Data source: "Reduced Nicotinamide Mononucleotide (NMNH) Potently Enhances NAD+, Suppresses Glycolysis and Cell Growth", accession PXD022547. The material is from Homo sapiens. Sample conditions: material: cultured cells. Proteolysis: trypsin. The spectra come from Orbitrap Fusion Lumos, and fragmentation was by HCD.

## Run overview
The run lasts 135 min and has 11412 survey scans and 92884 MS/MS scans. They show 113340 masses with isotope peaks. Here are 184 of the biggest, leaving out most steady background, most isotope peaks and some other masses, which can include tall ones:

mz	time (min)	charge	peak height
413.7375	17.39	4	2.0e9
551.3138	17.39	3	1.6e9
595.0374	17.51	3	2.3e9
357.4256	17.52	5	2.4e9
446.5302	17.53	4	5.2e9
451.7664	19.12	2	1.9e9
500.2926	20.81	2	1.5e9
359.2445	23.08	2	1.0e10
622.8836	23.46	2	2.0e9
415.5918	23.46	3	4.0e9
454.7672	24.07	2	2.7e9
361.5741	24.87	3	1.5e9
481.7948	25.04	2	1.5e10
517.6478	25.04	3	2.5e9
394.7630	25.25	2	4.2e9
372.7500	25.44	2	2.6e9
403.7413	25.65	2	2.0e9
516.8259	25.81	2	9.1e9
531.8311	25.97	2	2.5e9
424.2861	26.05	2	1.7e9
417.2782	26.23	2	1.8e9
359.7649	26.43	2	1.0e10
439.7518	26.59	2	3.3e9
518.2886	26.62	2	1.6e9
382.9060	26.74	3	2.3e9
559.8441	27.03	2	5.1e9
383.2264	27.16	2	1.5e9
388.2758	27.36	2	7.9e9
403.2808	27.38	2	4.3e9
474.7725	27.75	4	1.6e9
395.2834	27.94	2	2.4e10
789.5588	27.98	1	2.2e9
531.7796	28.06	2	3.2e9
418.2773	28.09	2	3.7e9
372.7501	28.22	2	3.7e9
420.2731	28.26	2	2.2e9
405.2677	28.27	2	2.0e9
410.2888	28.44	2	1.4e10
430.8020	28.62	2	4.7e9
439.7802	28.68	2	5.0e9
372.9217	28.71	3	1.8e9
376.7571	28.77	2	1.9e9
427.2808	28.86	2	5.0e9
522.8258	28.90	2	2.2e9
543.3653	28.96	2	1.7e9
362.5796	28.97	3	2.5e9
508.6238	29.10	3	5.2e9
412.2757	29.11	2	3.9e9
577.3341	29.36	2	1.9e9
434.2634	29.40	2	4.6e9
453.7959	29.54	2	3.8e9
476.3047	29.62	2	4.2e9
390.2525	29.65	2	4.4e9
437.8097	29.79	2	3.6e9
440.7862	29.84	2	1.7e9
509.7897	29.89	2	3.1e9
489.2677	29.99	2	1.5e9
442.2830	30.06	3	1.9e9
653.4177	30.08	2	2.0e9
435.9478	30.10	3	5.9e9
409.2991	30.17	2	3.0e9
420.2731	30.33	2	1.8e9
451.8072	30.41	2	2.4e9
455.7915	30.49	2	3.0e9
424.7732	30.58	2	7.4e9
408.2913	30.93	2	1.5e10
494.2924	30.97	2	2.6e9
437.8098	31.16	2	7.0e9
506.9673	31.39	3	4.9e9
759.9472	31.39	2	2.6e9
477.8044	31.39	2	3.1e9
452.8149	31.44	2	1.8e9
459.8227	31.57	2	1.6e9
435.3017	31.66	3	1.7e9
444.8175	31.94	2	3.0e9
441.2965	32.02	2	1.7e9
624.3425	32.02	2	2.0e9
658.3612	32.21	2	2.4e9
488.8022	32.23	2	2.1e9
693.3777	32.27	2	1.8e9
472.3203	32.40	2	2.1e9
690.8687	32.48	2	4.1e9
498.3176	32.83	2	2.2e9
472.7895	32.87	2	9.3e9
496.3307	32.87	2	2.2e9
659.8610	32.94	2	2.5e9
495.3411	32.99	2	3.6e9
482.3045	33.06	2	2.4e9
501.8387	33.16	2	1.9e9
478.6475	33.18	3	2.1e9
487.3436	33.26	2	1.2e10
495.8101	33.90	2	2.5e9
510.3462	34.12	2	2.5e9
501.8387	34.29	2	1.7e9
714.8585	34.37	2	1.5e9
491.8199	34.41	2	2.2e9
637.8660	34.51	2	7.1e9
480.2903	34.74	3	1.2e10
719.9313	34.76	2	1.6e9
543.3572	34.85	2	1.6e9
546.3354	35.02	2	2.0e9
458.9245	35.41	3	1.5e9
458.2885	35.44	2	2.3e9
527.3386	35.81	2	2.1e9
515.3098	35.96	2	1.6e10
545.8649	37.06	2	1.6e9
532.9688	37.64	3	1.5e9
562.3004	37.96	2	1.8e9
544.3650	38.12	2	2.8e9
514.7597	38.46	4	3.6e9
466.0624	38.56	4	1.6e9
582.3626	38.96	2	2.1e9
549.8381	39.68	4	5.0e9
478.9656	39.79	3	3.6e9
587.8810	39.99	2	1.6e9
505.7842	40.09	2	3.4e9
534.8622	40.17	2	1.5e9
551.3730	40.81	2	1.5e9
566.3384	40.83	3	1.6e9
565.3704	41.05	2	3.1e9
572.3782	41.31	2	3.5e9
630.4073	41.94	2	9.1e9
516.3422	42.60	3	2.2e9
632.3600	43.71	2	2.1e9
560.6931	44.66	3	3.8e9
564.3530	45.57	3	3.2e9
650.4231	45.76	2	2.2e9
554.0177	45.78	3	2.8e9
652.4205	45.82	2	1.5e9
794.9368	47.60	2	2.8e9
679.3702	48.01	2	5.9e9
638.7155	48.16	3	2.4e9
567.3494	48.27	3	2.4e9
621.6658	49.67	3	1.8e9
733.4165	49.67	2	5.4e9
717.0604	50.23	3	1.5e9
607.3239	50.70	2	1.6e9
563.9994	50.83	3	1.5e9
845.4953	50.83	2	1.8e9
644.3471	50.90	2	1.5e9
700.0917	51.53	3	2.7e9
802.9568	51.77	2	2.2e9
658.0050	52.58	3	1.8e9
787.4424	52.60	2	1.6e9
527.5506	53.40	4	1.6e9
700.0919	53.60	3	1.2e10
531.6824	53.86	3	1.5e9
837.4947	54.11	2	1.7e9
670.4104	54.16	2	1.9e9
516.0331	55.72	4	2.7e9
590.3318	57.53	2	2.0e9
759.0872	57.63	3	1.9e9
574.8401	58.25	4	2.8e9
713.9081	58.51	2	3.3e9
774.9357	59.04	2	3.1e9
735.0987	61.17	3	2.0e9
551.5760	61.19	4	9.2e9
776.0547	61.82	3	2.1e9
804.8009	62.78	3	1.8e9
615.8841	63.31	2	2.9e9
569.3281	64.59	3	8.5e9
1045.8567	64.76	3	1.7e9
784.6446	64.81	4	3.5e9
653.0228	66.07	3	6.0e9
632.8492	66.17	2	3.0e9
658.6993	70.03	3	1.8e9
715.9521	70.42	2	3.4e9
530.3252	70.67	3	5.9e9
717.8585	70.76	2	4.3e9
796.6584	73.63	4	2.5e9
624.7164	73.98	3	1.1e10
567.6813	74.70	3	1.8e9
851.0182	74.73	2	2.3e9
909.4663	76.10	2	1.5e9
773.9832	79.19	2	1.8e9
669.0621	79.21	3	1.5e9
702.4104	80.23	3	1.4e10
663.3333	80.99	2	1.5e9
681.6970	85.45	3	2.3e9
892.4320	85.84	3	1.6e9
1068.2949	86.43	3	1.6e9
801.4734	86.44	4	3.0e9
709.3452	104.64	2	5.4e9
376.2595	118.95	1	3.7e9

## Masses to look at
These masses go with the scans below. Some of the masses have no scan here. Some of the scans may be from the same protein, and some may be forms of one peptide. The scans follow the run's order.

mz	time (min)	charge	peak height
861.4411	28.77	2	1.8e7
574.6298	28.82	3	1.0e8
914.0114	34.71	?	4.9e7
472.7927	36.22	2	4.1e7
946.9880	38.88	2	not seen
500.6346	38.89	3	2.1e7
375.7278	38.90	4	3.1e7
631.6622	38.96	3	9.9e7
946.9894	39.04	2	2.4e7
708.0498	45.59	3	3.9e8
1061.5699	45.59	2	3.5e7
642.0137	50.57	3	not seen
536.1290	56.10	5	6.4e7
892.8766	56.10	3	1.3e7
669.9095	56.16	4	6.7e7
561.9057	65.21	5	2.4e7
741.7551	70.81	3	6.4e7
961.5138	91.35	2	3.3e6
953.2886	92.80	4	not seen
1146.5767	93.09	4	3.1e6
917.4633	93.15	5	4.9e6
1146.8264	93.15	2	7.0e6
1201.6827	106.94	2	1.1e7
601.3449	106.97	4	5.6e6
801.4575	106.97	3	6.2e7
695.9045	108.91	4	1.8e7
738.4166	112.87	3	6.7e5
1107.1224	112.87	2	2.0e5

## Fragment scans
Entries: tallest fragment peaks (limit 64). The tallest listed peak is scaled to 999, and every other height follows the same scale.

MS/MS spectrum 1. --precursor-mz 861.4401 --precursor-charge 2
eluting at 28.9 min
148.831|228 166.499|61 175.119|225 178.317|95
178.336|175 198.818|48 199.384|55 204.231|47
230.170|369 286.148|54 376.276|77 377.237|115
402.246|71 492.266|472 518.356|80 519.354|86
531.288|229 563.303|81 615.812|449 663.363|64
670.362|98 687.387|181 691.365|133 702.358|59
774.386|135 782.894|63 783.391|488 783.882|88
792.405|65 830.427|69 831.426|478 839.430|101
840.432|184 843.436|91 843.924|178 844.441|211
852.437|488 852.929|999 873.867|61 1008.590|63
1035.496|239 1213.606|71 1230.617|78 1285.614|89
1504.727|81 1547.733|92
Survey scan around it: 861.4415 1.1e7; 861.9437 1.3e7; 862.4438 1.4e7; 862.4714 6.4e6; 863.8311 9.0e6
Peak labels:
175.119: y1
402.246: y3
531.288: y4
687.387: y5
1230.617: y11
615.812: y11 2+
377.237: b1
492.266: b2
563.303: b3
691.365: b4
792.405: b5
1035.496: b8
774.386: b12 2+
286.148: y2-NH3
670.362: y5-NH3
831.426: b6-H2O
663.363: a4
852.437: precursor-H2O 2+
852.929: precursor-NH3 2+
230.170: whole tag
Candidate: [TMT6plex]-FDAQTGADREVQR
Estimated confidence: 0.99
Protein: 26S proteasome regulatory subunit 6B (PSMC4, P43686)

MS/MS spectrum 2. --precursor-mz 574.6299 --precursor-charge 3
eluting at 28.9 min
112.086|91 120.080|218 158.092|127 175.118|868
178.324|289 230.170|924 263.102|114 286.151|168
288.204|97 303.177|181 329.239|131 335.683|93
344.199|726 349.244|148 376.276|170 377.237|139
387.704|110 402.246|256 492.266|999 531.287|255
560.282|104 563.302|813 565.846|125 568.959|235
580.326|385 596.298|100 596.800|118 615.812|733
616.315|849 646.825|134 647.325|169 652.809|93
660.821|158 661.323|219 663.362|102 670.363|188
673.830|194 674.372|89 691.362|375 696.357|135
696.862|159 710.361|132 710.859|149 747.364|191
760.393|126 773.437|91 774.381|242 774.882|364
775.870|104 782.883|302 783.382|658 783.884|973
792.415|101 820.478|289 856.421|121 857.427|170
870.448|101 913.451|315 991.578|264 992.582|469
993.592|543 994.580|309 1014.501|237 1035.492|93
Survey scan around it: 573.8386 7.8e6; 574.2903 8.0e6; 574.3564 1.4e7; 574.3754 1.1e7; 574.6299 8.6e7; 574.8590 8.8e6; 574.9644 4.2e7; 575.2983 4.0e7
Same neutral mass as scan 1, at another charge and at about the same time. Shared peaks include scan 1's b4, b5, b8, b12 2+, y1, y3, y4 and y11 2+.
Peak labels:
175.118: y1
303.177: y2
402.246: y3
531.287: y4
344.199: y5 2+
615.812: y11 2+
377.237: b1
492.266: b2
563.302: b3
691.362: b4
792.415: b5
1035.492: b8
596.298: b9 2+
660.821: b10 2+
710.361: b11 2+
774.381: b12 2+
158.092: y1-NH3
286.151: y2-NH3
670.363: y5-NH3
335.683: y5-NH3 2+
856.421: y7-NH3
913.451: y8-NH3
1014.501: y9-NH3
349.244: a1
663.362: a4
568.959: precursor-NH3 3+
112.086: Imm-R-NH3
120.080: Imm-F
230.170: whole tag
596.800: b9 2+ M+1
616.315: y11 2+ M+1
661.323: b10 2+ M+1
710.859: b11 2+ M+1
774.882: b12 2+ M+1
Candidate: [TMT6plex]-FDAQTGADREVQR
Estimated confidence: 0.99
Protein: 26S proteasome regulatory subunit 6B (PSMC4, P43686)

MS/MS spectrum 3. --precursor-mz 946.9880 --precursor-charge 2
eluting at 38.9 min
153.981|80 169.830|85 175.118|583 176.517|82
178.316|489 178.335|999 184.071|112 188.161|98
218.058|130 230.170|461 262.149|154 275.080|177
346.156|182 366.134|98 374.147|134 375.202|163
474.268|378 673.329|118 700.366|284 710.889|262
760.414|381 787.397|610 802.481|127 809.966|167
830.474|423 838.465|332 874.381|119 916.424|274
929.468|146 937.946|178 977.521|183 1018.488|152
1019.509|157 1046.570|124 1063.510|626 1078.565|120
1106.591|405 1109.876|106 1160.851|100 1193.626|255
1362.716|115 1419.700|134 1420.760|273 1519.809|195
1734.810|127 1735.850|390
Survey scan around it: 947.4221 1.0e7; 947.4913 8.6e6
Peak labels:
175.118: y1
375.202: y3
474.268: y4
700.366: y6
787.397: y7
916.424: y8
1063.510: y9
1420.760: y10
710.889: y10 2+
1519.809: y11
760.414: y11 2+
809.966: y12 2+
838.465: y13 2+
218.058: b2
275.080: b3
374.147: b4
830.474: b6
1106.591: b8
1193.626: b9
1419.700: b11
346.156: a4
802.481: a6
230.170: whole tag
Candidate: GC[Carbamidomethyl]GVVK[TMT6plex]FESPEVAER
Estimated confidence: 0.99
Protein: Heterogeneous nuclear ribonucleoprotein M (HNRNPM, P52272)

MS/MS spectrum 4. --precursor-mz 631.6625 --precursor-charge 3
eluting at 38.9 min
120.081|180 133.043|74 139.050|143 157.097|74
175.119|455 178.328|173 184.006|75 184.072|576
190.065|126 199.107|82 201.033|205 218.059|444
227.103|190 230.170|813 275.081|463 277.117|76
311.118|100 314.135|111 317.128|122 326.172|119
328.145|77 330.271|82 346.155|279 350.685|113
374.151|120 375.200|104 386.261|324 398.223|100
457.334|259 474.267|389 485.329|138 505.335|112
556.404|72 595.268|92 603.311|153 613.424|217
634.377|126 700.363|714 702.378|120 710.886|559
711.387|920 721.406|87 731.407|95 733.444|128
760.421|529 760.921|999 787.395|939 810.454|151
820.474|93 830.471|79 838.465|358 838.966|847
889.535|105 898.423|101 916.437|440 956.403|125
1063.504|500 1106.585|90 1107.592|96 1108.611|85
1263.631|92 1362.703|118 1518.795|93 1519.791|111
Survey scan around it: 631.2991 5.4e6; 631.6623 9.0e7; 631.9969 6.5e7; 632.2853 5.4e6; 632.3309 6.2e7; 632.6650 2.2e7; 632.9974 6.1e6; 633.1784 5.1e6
The same neutral mass as scan 3, in a different charge state and at about the same time. Shared peaks include that scan's y4, y6, y7, y8, y9, y10 2+, y11 2+ and y13 2+.
Peak labels:
175.119: y1
375.200: y3
474.267: y4
603.311: y5
700.363: y6
350.685: y6 2+
787.395: y7
916.437: y8
1063.504: y9
710.886: y10 2+
760.421: y11 2+
838.465: y13 2+
218.059: b2
275.081: b3
374.151: b4
830.471: b6
1106.585: b8
1518.795: b12
898.423: y8-H2O
702.378: y10-NH3 2+
190.065: a2
346.155: a4
157.097: int. GV
199.107: int. PE-CO
227.103: int. PE
277.117: int. FE
314.135: int. ESP
317.128: int. C[Carbamidomethyl]GV
326.172: int. PEV
457.334: int. VK[TMT6plex]
505.335: int. K[TMT6plex]F
556.404: int. VVK[TMT6plex]
613.424: int. GVVK[TMT6plex]
634.377: int. K[TMT6plex]FE
721.406: int. K[TMT6plex]FES
733.444: int. VK[TMT6plex]FE
120.081: Imm-F
133.043: Imm-C(cam)
230.170: whole tag
711.387: y10 2+ M+1
1107.592: b8 M+1
1519.791: b12 M+1
Candidate: GC[Carbamidomethyl]GVVK[TMT6plex]FESPEVAER
Estimated confidence: 0.99
Protein: Heterogeneous nuclear ribonucleoprotein M (HNRNPM, P52272)

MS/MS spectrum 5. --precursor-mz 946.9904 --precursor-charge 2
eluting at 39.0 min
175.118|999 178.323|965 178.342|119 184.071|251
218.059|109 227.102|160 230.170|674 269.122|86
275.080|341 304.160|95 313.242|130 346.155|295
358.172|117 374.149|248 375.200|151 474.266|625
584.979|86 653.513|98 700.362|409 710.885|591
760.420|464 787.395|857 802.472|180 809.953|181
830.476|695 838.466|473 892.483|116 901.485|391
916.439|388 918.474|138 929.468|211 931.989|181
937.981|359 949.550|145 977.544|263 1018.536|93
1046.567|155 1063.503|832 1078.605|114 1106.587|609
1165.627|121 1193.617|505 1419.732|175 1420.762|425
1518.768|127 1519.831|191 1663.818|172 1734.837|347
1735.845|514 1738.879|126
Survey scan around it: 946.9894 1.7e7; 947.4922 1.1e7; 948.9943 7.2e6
The same neutral mass as scan 4, in a different charge state and at about the same time. Shared peaks include scan 4's y4, y6, y7, y8, y9, y10 2+, y11 2+ and y13 2+.
Peak labels:
175.118: y1
304.160: y2
375.200: y3
474.266: y4
700.362: y6
787.395: y7
916.439: y8
1063.503: y9
1420.762: y10
710.885: y10 2+
1519.831: y11
760.420: y11 2+
809.953: y12 2+
838.466: y13 2+
918.474: y14 2+
218.059: b2
275.080: b3
374.149: b4
830.476: b6
977.544: b7
1106.587: b8
1193.617: b9
1518.768: b12
358.172: y3-NH3
346.155: a4
949.550: a7
1165.627: a9
937.981: precursor-H2O 2+
227.102: int. PE
230.170: whole tag
Candidate: GC[Carbamidomethyl]GVVK[TMT6plex]FESPEVAER
Estimated confidence: 0.99
Protein: Heterogeneous nuclear ribonucleoprotein M (HNRNPM, P52272)

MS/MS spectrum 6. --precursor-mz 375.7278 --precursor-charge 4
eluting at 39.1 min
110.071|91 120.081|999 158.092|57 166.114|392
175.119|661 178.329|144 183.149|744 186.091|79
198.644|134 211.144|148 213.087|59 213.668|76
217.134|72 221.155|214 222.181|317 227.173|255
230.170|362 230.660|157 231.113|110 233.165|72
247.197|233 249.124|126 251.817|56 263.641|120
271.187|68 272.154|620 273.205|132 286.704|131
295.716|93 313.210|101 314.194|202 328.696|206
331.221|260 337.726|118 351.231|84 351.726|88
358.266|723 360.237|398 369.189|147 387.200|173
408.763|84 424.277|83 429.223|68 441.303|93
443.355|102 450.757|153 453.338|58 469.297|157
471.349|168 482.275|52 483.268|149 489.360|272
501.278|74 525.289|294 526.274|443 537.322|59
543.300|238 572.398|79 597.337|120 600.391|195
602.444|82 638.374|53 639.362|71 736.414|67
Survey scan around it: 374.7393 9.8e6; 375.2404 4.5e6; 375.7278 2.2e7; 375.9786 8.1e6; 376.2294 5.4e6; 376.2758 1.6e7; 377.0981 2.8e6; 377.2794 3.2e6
Peak labels:
175.119: y1
331.221: y2
166.114: y2 2+
543.300: y4
272.154: y4 2+
328.696: y5 2+
251.817: y6 3+
450.757: y7 2+
358.266: b1
471.349: b2
600.391: b3
158.092: y1-NH3
313.210: y2-H2O
314.194: y2-NH3
429.223: y3-NH3
525.289: y4-H2O
526.274: y4-NH3
263.641: y4-NH3 2+
638.374: y5-H2O
639.362: y5-NH3
736.414: y6-NH3
453.338: b2-H2O
227.173: b2-H2O 2+
443.355: a2
572.398: a3
183.149: int. PL-CO
211.144: int. PL
213.087: int. PD
369.189: int. PDR
482.275: int. LPDR
120.081: Imm-F
230.170: whole tag
Candidate: [TMT6plex]-KIEFPLPDRR
Estimated confidence: 0.95
Protein: 26S proteasome regulatory subunit 6B (PSMC4, P43686)

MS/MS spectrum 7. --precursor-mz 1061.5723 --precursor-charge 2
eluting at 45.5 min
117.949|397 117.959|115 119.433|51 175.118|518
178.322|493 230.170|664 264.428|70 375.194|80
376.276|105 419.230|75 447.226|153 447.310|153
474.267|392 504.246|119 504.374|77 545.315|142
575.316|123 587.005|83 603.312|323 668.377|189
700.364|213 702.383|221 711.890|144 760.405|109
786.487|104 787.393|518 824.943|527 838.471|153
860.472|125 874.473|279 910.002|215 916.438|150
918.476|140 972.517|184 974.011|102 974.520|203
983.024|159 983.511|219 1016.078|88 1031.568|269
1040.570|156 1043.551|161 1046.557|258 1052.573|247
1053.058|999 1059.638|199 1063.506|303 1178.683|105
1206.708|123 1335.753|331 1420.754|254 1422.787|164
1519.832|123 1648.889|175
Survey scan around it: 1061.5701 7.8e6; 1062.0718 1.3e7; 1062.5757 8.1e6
Against scan 5, this peptide measures about 229.16 Da heavier. Recurring here: that scan's y6, y7, y8, y9, y10, y11 2+, y13 2+ and y14 2+. Shifted by that mass: that scan's b2 to 447.226, b3 to 504.246, b4 to 603.312, b6 to 1059.638, b7 to 1206.708.
Peak labels:
175.118: y1
375.194: y3
474.267: y4
700.364: y6
787.393: y7
916.438: y8
1063.506: y9
1420.754: y10
760.405: y11 2+
838.471: y13 2+
918.476: y14 2+
447.226: b2
504.246: b3
603.312: b4
702.383: b5
1059.638: b6
1206.708: b7
1335.753: b8
668.377: b8 2+
1422.787: b9
711.890: b9 2+
1519.832: b10
1648.889: b11
824.943: b11 2+
874.473: b12 2+
910.002: b13 2+
974.520: b14 2+
419.230: a2
575.316: a4
1052.573: precursor-H2O 2+
1053.058: precursor-NH3 2+
230.170: whole tag
Candidate: [TMT6plex]-GC[Carbamidomethyl]GVVK[TMT6plex]FESPEVAER
Estimated confidence: 0.99
Protein: Heterogeneous nuclear ribonucleoprotein M (HNRNPM, P52272)

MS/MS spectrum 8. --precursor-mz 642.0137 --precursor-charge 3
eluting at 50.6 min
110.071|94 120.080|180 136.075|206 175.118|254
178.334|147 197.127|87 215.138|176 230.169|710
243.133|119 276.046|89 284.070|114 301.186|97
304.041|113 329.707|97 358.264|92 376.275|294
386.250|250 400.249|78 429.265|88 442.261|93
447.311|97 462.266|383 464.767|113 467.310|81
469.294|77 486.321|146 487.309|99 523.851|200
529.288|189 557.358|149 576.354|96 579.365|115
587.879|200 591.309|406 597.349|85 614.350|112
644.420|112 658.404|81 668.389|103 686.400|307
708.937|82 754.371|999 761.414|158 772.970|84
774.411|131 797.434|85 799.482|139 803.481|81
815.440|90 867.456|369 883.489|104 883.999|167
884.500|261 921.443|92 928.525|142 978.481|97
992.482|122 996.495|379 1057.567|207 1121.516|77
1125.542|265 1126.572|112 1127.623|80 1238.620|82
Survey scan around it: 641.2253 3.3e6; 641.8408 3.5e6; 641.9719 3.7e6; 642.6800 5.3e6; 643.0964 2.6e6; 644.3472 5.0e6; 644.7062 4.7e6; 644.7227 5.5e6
Peak labels:
175.118: y1
462.266: y4
591.309: y5
754.371: y6
867.456: y7
996.495: y8
1125.542: y9
1238.620: y10
486.321: b2
557.358: b3
686.400: b4
799.482: b5
400.249: b5 2+
928.525: b6
464.767: b6 2+
1057.567: b7
529.288: b7 2+
978.481: y8-H2O
469.294: b2-NH3
668.389: b4-H2O
658.404: a4
215.138: int. EL-CO
243.133: int. EL
136.075: Imm-Y
230.169: whole tag
Candidate: K[TMT6plex]QAELEEIYESSIR
Estimated confidence: 0.95
Protein: Adhesion G protein-coupled receptor E5 (ADGRE5, P48960)

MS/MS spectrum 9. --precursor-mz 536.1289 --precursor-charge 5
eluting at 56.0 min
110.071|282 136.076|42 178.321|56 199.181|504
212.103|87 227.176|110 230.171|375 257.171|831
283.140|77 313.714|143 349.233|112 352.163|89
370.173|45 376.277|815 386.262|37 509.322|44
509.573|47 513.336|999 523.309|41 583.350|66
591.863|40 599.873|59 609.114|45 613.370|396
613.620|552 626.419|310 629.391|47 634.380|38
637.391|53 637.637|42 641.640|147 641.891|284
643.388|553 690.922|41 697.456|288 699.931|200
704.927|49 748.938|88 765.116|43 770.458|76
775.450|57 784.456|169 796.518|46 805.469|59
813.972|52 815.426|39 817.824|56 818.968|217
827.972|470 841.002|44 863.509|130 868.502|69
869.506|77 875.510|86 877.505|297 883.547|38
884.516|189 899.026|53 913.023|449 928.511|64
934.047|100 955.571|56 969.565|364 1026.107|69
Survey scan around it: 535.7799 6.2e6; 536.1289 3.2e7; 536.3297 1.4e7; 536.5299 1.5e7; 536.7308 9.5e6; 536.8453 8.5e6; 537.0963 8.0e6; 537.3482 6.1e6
Peak labels:
376.277: y1
513.336: y2
257.171: y2 2+
626.419: y3
313.714: y3 2+
697.456: y4
349.233: y4 2+
796.518: y5
583.350: y9 2+
227.176: b2
928.511: b8
1026.107: b17 2+
199.181: a2
212.103: int. PN
283.140: int. PNA
370.173: int. PNAS
110.071: Imm-H
230.171: whole tag
Candidate: ILSTIDRELLK[TMT6plex]PNASVALHK[TMT6plex]
Estimated confidence: 0.90
Protein: 26S proteasome regulatory subunit 6B (PSMC4, P43686)

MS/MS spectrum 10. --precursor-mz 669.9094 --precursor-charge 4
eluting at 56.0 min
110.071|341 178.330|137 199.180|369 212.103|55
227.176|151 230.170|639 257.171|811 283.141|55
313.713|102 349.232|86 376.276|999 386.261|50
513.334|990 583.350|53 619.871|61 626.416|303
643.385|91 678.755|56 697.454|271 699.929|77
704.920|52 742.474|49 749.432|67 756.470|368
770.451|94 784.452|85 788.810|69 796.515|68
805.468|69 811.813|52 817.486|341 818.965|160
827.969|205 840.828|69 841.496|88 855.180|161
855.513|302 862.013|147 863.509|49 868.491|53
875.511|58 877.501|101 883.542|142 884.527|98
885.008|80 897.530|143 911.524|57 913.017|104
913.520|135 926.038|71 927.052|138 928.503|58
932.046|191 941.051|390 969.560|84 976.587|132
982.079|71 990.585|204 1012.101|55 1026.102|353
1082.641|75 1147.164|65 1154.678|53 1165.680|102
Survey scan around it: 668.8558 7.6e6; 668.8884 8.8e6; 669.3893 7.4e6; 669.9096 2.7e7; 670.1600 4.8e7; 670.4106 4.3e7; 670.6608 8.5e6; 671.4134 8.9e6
The same neutral mass as scan 9, at another charge and at about the same time. Recurring here: that scan's y2, y2 2+, y3, y3 2+, y4, y4 2+, y5 and y9 2+.
Peak labels:
376.276: y1
513.334: y2
257.171: y2 2+
626.416: y3
313.713: y3 2+
697.454: y4
349.232: y4 2+
796.515: y5
883.542: y6
1165.680: y9
583.350: y9 2+
678.755: y14 3+
817.486: y18 3+
855.180: y19 3+
227.176: b2
928.503: b8
1154.678: b10
756.470: b11 2+
862.013: b13 2+
897.530: b14 2+
941.051: b15 2+
990.585: b16 2+
1026.102: b17 2+
1082.641: b18 2+
932.046: b15-H2O 2+
982.079: b16-NH3 2+
199.180: a2
212.103: int. PN
283.141: int. PNA
110.071: Imm-H
230.170: whole tag
855.513: y19 3+ M+1
Candidate: ILSTIDRELLK[TMT6plex]PNASVALHK[TMT6plex]
Estimated confidence: 0.99
Protein: 26S proteasome regulatory subunit 6B (PSMC4, P43686)

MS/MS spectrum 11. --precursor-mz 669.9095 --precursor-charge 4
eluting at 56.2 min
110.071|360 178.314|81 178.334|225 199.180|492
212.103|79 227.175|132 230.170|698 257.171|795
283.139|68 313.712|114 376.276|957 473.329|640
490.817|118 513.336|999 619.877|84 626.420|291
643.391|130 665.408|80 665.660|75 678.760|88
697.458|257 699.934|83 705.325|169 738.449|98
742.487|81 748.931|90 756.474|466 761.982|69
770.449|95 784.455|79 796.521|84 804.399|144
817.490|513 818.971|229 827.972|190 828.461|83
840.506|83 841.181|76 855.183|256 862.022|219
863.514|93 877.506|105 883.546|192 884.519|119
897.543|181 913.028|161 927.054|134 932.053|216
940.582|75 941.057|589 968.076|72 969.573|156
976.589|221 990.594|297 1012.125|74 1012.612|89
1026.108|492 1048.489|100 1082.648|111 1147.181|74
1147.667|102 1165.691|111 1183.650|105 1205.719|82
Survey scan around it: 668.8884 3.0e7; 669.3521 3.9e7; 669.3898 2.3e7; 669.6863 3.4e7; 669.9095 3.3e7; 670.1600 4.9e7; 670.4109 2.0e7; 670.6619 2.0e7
Same precursor as scan 10 and at about the same time. Recurring here: that scan's y3, y3 2+, y4, y5, y9, y14 3+, y18 3+ and y19 3+.
Peak labels:
376.276: y1
513.336: y2
257.171: y2 2+
626.420: y3
313.712: y3 2+
697.458: y4
796.521: y5
1165.691: y9
761.982: y10 2+
678.760: y14 3+
817.490: y18 3+
855.183: y19 3+
227.175: b2
756.474: b11 2+
862.022: b13 2+
897.543: b14 2+
941.057: b15 2+
990.594: b16 2+
1026.108: b17 2+
1082.648: b18 2+
932.053: b15-H2O 2+
199.180: a2
665.408: precursor-H2O 4+
665.660: precursor-NH3 4+
212.103: int. PN
283.139: int. PNA
110.071: Imm-H
230.170: whole tag
Candidate: ILSTIDRELLK[TMT6plex]PNASVALHK[TMT6plex]
Estimated confidence: 0.99
Protein: 26S proteasome regulatory subunit 6B (PSMC4, P43686)

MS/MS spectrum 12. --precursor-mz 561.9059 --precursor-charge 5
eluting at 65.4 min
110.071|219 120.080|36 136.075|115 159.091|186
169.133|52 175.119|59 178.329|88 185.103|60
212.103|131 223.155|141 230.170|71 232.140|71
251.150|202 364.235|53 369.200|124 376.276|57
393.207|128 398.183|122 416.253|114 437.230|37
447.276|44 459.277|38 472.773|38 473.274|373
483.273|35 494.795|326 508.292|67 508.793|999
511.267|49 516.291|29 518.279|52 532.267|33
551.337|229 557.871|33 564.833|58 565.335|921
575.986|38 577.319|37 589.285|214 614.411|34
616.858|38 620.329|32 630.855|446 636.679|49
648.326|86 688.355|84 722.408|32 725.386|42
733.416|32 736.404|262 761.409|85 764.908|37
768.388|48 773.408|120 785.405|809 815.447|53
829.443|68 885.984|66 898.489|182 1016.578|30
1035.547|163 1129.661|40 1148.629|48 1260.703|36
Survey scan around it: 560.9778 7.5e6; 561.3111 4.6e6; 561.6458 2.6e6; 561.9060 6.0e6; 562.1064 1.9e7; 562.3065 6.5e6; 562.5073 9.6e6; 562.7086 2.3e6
Peak labels:
175.119: y1
232.140: y2
369.200: y3
185.103: y3 2+
532.267: y4
589.285: y5
688.355: y6
785.405: y7
393.207: y7 2+
898.489: y8
1035.547: y9
518.279: y9 2+
1148.629: y10
773.408: y13 2+
416.253: b3 2+
473.274: b4 2+
1016.578: b5
508.793: b5 2+
1129.661: b6
565.335: b6 2+
1260.703: b7
630.855: b7 2+
736.404: b9 2+
829.443: b10 2+
885.984: b11 2+
636.679: b12 3+
212.103: int. PN
223.155: int. LH-CO
251.150: int. LH
364.235: int. LHL
398.183: int. PNW
437.230: int. WLH
511.267: int. PNWL
648.326: int. PNWLH
761.409: int. PNWLHL
110.071: Imm-H
136.075: Imm-Y
159.091: Imm-W
230.170: whole tag
Candidate: [TMT6plex]-DK[TMT6plex]ENALMPNWLHLPVGYHGR
Estimated confidence: 0.99
Protein: Fumarylacetoacetase (FAH, P16930)

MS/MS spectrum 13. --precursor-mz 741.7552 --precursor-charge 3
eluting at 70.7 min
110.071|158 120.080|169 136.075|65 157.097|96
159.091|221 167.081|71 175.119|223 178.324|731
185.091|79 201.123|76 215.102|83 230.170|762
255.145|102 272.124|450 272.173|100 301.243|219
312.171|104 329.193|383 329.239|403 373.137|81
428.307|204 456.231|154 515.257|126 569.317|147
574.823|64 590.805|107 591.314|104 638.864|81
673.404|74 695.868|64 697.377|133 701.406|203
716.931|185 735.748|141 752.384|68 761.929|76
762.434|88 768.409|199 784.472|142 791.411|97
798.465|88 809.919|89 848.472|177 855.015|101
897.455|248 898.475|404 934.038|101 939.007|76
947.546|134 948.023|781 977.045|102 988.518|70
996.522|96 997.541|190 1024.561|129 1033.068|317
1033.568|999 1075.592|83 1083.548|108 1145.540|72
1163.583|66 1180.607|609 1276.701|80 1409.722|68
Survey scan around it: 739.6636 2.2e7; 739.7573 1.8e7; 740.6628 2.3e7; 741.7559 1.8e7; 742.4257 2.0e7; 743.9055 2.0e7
Peak labels:
175.119: y1
272.173: y2
329.193: y3
515.257: y5
791.411: y7
1276.701: y9
638.864: y9 2+
761.929: y11 2+
898.475: y14 2+
329.239: b1
428.307: b2
701.406: b5
848.472: b6
947.546: b7
1075.592: b8
716.931: b9 2+
798.465: b10 2+
855.015: b11 2+
948.023: b13 2+
255.145: y2-NH3
312.171: y3-NH3
939.007: y15-H2O 2+
301.243: a1
673.404: a5
735.748: precursor-H2O 3+
120.080: Imm-F
136.075: Imm-Y
230.170: whole tag
762.434: y11 2+ M+1
Candidate: [TMT6plex]-VVGSEFVQK[TMT6plex]YLGEGPR
Estimated confidence: 0.99
Protein: 26S proteasome regulatory subunit 6B (PSMC4, P43686)

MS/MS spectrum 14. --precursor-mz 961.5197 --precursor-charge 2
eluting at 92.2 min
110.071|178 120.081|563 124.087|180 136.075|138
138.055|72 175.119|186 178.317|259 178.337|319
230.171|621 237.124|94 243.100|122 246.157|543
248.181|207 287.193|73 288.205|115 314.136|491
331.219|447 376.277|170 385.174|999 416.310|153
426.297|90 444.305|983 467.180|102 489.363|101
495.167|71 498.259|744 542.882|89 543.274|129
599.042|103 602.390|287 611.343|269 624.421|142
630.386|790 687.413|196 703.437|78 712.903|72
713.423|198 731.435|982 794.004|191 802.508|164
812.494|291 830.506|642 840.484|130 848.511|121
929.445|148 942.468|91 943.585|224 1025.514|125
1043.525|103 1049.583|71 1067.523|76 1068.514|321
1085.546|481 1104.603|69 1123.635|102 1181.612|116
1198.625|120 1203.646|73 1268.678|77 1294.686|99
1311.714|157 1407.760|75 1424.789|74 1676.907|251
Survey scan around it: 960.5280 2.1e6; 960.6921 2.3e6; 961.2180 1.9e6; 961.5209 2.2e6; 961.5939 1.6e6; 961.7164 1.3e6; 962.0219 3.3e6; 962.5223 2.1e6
Peak labels:
175.119: y1
246.157: y2
1085.546: y10
543.274: y10 2+
1198.625: y11
1311.714: y12
1424.789: y13
712.903: y13 2+
840.484: y16 2+
243.100: b2
314.136: b3
385.174: b4
498.259: b5
611.343: b6
1676.907: b16
1067.523: y10-H2O
1068.514: y10-NH3
1181.612: y11-NH3
1294.686: y12-NH3
1407.760: y13-NH3
Candidate: [Acetyl]-AEAALLLLPEAAAERDAR
Estimated confidence: 0.99
Protein: Conserved oligomeric Golgi complex subunit 3 (COG3, Q96JB2)

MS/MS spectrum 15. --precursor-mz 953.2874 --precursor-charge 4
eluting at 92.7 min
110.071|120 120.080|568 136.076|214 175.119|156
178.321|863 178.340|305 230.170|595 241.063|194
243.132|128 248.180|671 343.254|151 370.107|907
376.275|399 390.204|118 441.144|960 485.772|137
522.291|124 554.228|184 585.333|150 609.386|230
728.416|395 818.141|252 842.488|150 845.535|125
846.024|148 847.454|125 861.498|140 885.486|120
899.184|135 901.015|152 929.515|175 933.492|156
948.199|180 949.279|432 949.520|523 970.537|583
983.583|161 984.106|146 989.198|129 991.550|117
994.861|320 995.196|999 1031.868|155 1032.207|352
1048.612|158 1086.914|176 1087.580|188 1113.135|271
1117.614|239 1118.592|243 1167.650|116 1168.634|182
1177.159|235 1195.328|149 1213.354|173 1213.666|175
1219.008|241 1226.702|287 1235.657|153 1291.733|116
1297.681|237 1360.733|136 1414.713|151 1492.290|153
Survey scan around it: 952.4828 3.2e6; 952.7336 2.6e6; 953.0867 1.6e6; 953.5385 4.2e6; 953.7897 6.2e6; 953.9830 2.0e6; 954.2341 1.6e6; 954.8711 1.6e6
Peak labels:
376.275: y1
609.386: y6 2+
845.535: y8 2+
983.583: y10 2+
343.254: b1
728.416: b4
970.537: b6
1117.614: b7
1167.650: y13-H2O 2+
1213.666: b8-NH3
120.080: Imm-F
136.076: Imm-Y
230.170: whole tag
Candidate: [TMT6plex]-LQQELEFLEVQEEYIK[TMT6plex]DEQK[TMT6plex]NLK[TMT6plex]
Estimated confidence: 0.90
Protein: 26S proteasome regulatory subunit 6B (PSMC4, P43686)

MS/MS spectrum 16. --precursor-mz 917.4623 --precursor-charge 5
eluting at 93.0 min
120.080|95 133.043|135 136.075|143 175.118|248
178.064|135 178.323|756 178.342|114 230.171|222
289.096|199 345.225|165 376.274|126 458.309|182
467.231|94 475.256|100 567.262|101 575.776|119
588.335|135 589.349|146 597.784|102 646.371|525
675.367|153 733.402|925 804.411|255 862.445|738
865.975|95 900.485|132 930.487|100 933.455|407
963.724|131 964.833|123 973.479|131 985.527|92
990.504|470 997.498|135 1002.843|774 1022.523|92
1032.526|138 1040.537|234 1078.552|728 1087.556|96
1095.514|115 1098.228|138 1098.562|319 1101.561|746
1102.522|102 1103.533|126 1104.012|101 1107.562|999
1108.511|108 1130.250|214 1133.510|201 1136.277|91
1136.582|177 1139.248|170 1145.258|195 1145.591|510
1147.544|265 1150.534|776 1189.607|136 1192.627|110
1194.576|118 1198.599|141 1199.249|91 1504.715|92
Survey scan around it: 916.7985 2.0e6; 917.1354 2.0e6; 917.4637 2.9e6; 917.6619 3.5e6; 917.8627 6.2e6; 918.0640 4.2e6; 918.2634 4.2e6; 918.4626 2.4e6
Peak labels:
175.118: y1
345.225: y3
458.309: y4
589.349: y5
646.371: y6
733.402: y7
862.445: y8
990.504: y9
1150.534: y10
575.776: y10 2+
475.256: b2
588.335: b3
675.367: b4
804.411: b5
933.455: b6
1032.526: b7
1147.544: b8
1504.715: b11
997.498: b15 2+
1103.533: b17 2+
1002.843: b23 3+
1040.537: b24 3+
1078.552: b25 3+
1107.562: b26 3+
1145.258: b27 3+
1198.599: b28 3+
973.479: y9-NH3
1133.510: y10-NH3
567.262: y10-NH3 2+
289.096: int. C[Carbamidomethyl]Q
133.043: Imm-C(cam)
136.075: Imm-Y
230.171: whole tag
1145.591: b27 3+ M+1
Candidate: [TMT6plex]-MNLSEEVDLEDYVARPDK[TMT6plex]ISGADINSIC[Carbamidomethyl]QESGMLAVR
Estimated confidence: 0.99
Protein: 26S proteasome regulatory subunit 6B (PSMC4, P43686)

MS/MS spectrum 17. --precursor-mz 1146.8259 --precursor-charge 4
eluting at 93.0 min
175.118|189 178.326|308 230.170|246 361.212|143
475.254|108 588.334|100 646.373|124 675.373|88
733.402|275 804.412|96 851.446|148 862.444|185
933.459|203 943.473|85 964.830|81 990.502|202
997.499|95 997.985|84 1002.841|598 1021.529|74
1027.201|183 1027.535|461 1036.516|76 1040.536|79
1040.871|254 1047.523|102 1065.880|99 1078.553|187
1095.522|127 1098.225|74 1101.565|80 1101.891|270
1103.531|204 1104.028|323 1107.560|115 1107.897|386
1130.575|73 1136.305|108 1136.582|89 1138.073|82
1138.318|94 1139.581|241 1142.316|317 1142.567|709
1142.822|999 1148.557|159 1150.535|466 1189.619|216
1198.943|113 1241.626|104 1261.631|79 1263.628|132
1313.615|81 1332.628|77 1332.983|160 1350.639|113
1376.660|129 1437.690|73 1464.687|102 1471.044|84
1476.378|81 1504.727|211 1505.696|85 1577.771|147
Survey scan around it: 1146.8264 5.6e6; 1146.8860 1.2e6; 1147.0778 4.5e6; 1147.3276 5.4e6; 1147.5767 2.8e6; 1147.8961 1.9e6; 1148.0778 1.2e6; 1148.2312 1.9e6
Peak labels:
175.118: y1
646.373: y6
733.402: y7
862.444: y8
990.502: y9
1150.535: y10
1263.628: y11
1350.639: y12
1464.687: y13
1577.771: y14
1189.619: y20 2+
1027.201: y26 3+
361.212: b1
475.254: b2
588.334: b3
675.373: b4
804.412: b5
933.459: b6
997.499: b15 2+
1103.531: b17 2+
1002.841: b23 3+
1040.536: b24 3+
1078.553: b25 3+
1107.560: b26 3+
1332.628: y12-H2O
1142.316: precursor-NH3 4+
230.170: whole tag
1027.535: y26 3+ M+1
1040.871: b24 3+ M+1
1104.028: b17 2+ M+1
1107.897: b26 3+ M+1
1142.567: precursor-NH3 4+ M+1
1142.822: precursor-NH3 4+ M+2
Candidate: [TMT6plex]-MNLSEEVDLEDYVARPDK[TMT6plex]ISGADINSIC[Carbamidomethyl]QESGMLAVR selected as M+1
Estimated confidence: 0.99
Protein: 26S proteasome regulatory subunit 6B (PSMC4, P43686)

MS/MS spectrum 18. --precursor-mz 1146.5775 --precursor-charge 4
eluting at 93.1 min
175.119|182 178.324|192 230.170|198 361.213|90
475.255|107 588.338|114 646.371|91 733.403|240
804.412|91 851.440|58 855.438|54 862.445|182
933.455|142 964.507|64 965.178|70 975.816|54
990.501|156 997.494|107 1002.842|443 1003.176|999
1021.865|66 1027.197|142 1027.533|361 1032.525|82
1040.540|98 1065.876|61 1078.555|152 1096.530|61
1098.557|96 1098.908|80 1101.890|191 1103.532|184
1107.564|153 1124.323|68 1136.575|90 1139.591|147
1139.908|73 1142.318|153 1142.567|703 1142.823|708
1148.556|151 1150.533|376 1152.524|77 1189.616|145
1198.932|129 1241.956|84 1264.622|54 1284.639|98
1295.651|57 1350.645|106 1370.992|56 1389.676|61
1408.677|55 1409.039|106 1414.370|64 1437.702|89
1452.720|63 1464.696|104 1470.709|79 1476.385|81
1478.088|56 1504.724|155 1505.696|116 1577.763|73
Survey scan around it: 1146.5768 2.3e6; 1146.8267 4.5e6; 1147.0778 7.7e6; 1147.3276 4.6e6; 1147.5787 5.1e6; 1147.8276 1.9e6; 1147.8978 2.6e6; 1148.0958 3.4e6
The same neutral mass as scan 16, at another charge and at about the same time. Shared peaks include scan 16's b25 3+, b26 3+, y1, y6, y7, y8, y9 and y10.
Peak labels:
175.119: y1
646.371: y6
733.403: y7
862.445: y8
990.501: y9
1150.533: y10
1350.645: y12
1464.696: y13
1577.763: y14
1189.616: y20 2+
1295.651: y22 2+
1027.197: y26 3+
361.213: b1
475.255: b2
588.338: b3
804.412: b5
933.455: b6
1032.525: b7
1389.676: b10
997.494: b15 2+
1103.532: b17 2+
964.507: b22 3+
1002.842: b23 3+
1040.540: b24 3+
1078.555: b25 3+
1107.564: b26 3+
1142.318: precursor-NH3 4+
230.170: whole tag
1003.176: b23 3+ M+1
1027.533: y26 3+ M+1
1142.567: precursor-NH3 4+ M+1
1142.823: precursor-NH3 4+ M+2
Candidate: [TMT6plex]-MNLSEEVDLEDYVARPDK[TMT6plex]ISGADINSIC[Carbamidomethyl]QESGMLAVR
Estimated confidence: 0.99
Protein: 26S proteasome regulatory subunit 6B (PSMC4, P43686)

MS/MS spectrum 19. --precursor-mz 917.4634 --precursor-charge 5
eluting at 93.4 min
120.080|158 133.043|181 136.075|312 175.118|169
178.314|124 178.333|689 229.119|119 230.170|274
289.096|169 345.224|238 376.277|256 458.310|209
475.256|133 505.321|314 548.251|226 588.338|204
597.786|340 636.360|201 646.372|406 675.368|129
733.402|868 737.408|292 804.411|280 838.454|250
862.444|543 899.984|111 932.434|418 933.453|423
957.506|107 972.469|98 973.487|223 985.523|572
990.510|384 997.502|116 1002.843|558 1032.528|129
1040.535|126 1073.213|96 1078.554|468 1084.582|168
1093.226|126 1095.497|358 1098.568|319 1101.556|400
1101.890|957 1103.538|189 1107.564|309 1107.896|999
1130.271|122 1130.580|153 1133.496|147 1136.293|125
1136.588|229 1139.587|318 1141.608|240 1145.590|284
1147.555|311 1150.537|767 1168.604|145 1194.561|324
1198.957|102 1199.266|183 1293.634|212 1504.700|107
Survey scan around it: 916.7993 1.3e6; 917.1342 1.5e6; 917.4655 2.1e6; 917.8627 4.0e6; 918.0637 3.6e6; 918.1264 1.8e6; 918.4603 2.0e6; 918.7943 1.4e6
Same neutral mass as scan 18, in a different charge state and at about the same time. Recurring here: that scan's b25 3+, b26 3+, y1, y6, y7, y8, y9 and y10.
Peak labels:
175.118: y1
345.224: y3
458.310: y4
646.372: y6
733.402: y7
862.444: y8
990.510: y9
1150.537: y10
475.256: b2
588.338: b3
675.368: b4
804.411: b5
933.453: b6
1032.528: b7
1147.555: b8
1504.700: b11
997.502: b15 2+
1103.538: b17 2+
1002.843: b23 3+
1040.535: b24 3+
1078.554: b25 3+
1107.564: b26 3+
973.487: y9-NH3
1133.496: y10-NH3
229.119: int. EV
289.096: int. C[Carbamidomethyl]Q
133.043: Imm-C(cam)
136.075: Imm-Y
230.170: whole tag
1107.896: b26 3+ M+1
Candidate: [TMT6plex]-MNLSEEVDLEDYVARPDK[TMT6plex]ISGADINSIC[Carbamidomethyl]QESGMLAVR
Estimated confidence: 0.99
Protein: 26S proteasome regulatory subunit 6B (PSMC4, P43686)

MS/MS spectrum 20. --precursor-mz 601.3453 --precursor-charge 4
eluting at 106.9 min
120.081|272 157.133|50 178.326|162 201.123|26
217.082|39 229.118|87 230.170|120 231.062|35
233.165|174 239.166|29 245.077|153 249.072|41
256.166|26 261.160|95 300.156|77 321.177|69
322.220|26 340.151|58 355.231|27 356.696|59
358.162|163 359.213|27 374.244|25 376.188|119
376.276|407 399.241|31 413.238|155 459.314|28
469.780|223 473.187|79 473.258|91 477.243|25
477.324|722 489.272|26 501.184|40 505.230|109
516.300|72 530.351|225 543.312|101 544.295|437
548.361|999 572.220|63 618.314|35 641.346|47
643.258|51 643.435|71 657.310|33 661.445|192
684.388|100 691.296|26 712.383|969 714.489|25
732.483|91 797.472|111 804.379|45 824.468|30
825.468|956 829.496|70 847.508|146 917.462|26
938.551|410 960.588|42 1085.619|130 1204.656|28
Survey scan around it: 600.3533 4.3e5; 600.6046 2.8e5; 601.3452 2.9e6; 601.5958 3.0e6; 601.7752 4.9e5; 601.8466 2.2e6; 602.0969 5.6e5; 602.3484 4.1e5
Peak labels:
376.276: y1
477.324: y2
239.166: y2 2+
548.361: y3
661.445: y4
732.483: y5
847.508: y6
960.588: y7
1204.656: y9
359.213: b1
473.258: b2
544.295: b3
641.346: b4
712.383: b5
825.468: b6
938.551: b7
1085.619: b8
459.314: y2-H2O
530.351: y3-H2O
643.435: y4-H2O
322.220: y4-H2O 2+
829.496: y6-H2O
516.300: a3
684.388: a5
797.472: a6
201.123: int. ID-CO
217.082: int. DE-CO
229.118: int. ID
233.165: int. IF-CO
245.077: int. DE
256.166: int. AIA
261.160: int. IF
300.156: int. IDA
340.151: int. IDE-H2O
358.162: int. IDE
374.244: int. IIF
376.188: int. FID
413.238: int. IDAI
473.187: int. DEID
489.272: int. IFID
505.230: int. FIDE
120.081: Imm-F
230.170: whole tag
Candidate: [TMT6plex]-ENAPAIIFIDEIDAIATK[TMT6plex]
Estimated confidence: 0.99
Protein: 26S proteasome regulatory subunit 6B (PSMC4, P43686)

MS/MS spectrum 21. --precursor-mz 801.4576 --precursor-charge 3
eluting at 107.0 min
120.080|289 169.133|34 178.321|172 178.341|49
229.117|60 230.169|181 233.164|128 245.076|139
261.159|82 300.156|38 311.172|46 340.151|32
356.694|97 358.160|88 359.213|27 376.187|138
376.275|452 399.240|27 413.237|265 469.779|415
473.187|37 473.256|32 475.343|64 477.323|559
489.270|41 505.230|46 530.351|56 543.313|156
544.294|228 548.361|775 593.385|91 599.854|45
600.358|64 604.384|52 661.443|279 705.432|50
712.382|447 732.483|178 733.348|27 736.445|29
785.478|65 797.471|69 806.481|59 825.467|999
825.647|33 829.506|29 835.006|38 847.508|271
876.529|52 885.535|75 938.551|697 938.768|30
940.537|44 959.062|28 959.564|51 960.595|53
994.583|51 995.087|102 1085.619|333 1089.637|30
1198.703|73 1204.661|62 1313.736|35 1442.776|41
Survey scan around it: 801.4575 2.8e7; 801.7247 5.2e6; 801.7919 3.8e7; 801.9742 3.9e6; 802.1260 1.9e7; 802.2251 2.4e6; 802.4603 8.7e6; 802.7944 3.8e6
Same neutral mass as scan 20, at another charge and at about the same time. Shared peaks include that scan's y1, y2, y3, y4, y5, y6, y7 and y9.
Peak labels:
376.275: y1
477.323: y2
548.361: y3
661.443: y4
732.483: y5
847.508: y6
960.595: y7
1089.637: y8
1204.661: y9
359.213: b1
473.256: b2
544.294: b3
712.382: b5
825.467: b6
938.551: b7
1085.619: b8
1198.703: b9
1313.736: b10
1442.776: b11
530.351: y3-H2O
829.506: y6-H2O
797.471: a6
229.117: int. ID
233.164: int. IF-CO
245.076: int. DE
261.159: int. IF
300.156: int. IDA
340.151: int. IDE-H2O
358.160: int. IDE
376.187: int. FID
413.237: int. IDAI
473.187: int. DEID
489.270: int. IFID
505.230: int. FIDE
120.080: Imm-F
230.169: whole tag
Candidate: [TMT6plex]-ENAPAIIFIDEIDAIATK[TMT6plex]
Estimated confidence: 0.99
Protein: 26S proteasome regulatory subunit 6B (PSMC4, P43686)

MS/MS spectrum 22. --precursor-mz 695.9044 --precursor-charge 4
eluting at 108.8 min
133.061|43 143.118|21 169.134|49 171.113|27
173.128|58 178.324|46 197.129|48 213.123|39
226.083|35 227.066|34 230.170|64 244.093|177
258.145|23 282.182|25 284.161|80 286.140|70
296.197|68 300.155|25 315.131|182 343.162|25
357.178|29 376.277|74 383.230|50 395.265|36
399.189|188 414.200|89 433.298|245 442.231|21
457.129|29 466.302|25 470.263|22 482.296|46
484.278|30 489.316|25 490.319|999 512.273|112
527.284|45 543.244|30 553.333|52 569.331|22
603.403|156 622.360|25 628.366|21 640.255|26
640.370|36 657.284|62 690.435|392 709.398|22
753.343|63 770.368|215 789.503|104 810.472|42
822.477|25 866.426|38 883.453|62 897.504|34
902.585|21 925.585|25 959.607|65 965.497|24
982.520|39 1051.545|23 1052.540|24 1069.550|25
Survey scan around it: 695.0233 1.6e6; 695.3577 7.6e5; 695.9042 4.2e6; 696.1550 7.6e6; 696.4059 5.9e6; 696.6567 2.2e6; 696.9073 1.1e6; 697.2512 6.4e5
Peak labels: nothing assigned
Candidate: no confident match

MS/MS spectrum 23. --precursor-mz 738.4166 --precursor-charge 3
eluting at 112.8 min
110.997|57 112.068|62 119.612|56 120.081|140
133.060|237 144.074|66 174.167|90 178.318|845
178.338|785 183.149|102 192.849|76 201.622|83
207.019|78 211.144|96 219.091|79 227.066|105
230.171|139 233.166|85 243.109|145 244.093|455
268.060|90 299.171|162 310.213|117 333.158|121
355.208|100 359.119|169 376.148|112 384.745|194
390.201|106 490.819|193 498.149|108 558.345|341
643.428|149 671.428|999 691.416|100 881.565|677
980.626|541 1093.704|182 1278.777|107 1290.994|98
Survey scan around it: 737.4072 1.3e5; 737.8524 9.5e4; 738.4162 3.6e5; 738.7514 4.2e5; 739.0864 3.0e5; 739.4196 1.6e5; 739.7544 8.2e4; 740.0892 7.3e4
Peak labels:
133.060: y1
376.148: y3
558.345: b3
671.428: b4
881.565: b6
980.626: b7
1093.704: b8
1278.777: b10
243.109: y2-H2O
244.093: y2-NH3
359.119: y3-NH3
643.428: a4
183.149: int. IP-CO
211.144: int. IP
299.171: int. IGQ
310.213: int. PLV
390.201: int. FLE
120.081: Imm-F
230.171: whole tag
Candidate: [TMT6plex]-IQSIPLVIGQFLEAVDQN
Estimated confidence: 0.90
Protein: 26S proteasome regulatory subunit 6B (PSMC4, P43686)

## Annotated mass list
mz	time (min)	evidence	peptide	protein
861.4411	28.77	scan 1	[TMT6plex]-FDAQTGADREVQR	PSMC4
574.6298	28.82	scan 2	[TMT6plex]-FDAQTGADREVQR	PSMC4
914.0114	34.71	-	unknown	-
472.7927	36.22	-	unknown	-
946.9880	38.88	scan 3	GC[Carbamidomethyl]GVVK[TMT6plex]FESPEVAER	HNRNPM
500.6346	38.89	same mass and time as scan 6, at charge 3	[TMT6plex]-KIEFPLPDRR	PSMC4
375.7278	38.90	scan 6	[TMT6plex]-KIEFPLPDRR	PSMC4
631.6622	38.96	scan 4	GC[Carbamidomethyl]GVVK[TMT6plex]FESPEVAER	HNRNPM
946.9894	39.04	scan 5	GC[Carbamidomethyl]GVVK[TMT6plex]FESPEVAER	HNRNPM
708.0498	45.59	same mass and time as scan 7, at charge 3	[TMT6plex]-GC[Carbamidomethyl]GVVK[TMT6plex]FESPEVAER	HNRNPM
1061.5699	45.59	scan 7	[TMT6plex]-GC[Carbamidomethyl]GVVK[TMT6plex]FESPEVAER	HNRNPM
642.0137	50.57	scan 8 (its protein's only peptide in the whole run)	K[TMT6plex]QAELEEIYESSIR	ADGRE5 (rests on one peptide)
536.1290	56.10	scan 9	ILSTIDRELLK[TMT6plex]PNASVALHK[TMT6plex]	PSMC4
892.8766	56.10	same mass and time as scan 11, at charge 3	ILSTIDRELLK[TMT6plex]PNASVALHK[TMT6plex]	PSMC4
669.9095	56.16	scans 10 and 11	ILSTIDRELLK[TMT6plex]PNASVALHK[TMT6plex]	PSMC4
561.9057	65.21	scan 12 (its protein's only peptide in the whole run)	[TMT6plex]-DK[TMT6plex]ENALMPNWLHLPVGYHGR	FAH (rests on one peptide)
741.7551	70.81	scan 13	[TMT6plex]-VVGSEFVQK[TMT6plex]YLGEGPR	PSMC4
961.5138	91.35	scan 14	[Acetyl]-AEAALLLLPEAAAERDAR	COG3
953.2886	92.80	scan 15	[TMT6plex]-LQQELEFLEVQEEYIK[TMT6plex]DEQK[TMT6plex]NLK[TMT6plex]	PSMC4
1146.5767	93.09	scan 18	[TMT6plex]-MNLSEEVDLEDYVARPDK[TMT6plex]ISGADINSIC[Carbamidomethyl]QESGMLAVR	PSMC4
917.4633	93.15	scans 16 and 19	[TMT6plex]-MNLSEEVDLEDYVARPDK[TMT6plex]ISGADINSIC[Carbamidomethyl]QESGMLAVR	PSMC4
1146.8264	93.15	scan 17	[TMT6plex]-MNLSEEVDLEDYVARPDK[TMT6plex]ISGADINSIC[Carbamidomethyl]QESGMLAVR selected as M+1	PSMC4
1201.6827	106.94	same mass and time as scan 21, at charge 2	[TMT6plex]-ENAPAIIFIDEIDAIATK[TMT6plex]	PSMC4
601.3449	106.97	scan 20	[TMT6plex]-ENAPAIIFIDEIDAIATK[TMT6plex]	PSMC4
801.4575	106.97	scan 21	[TMT6plex]-ENAPAIIFIDEIDAIATK[TMT6plex]	PSMC4
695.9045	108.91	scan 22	unknown	-
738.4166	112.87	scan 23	[TMT6plex]-IQSIPLVIGQFLEAVDQN	PSMC4
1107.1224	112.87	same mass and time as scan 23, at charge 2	[TMT6plex]-IQSIPLVIGQFLEAVDQN	PSMC4

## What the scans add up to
- Scans 1, 2, 6, 9, 10, 11, 13, 15, 16, 17, 18, 19, 20, 21 and 23: 8 peptides of 26S proteasome regulatory subunit 6B (PSMC4, P43686). These scans cover residues 47-69, 82-99, 115-134, 230-245, 256-273, 275-287, 330-339 and 352-388 of its 418 residues.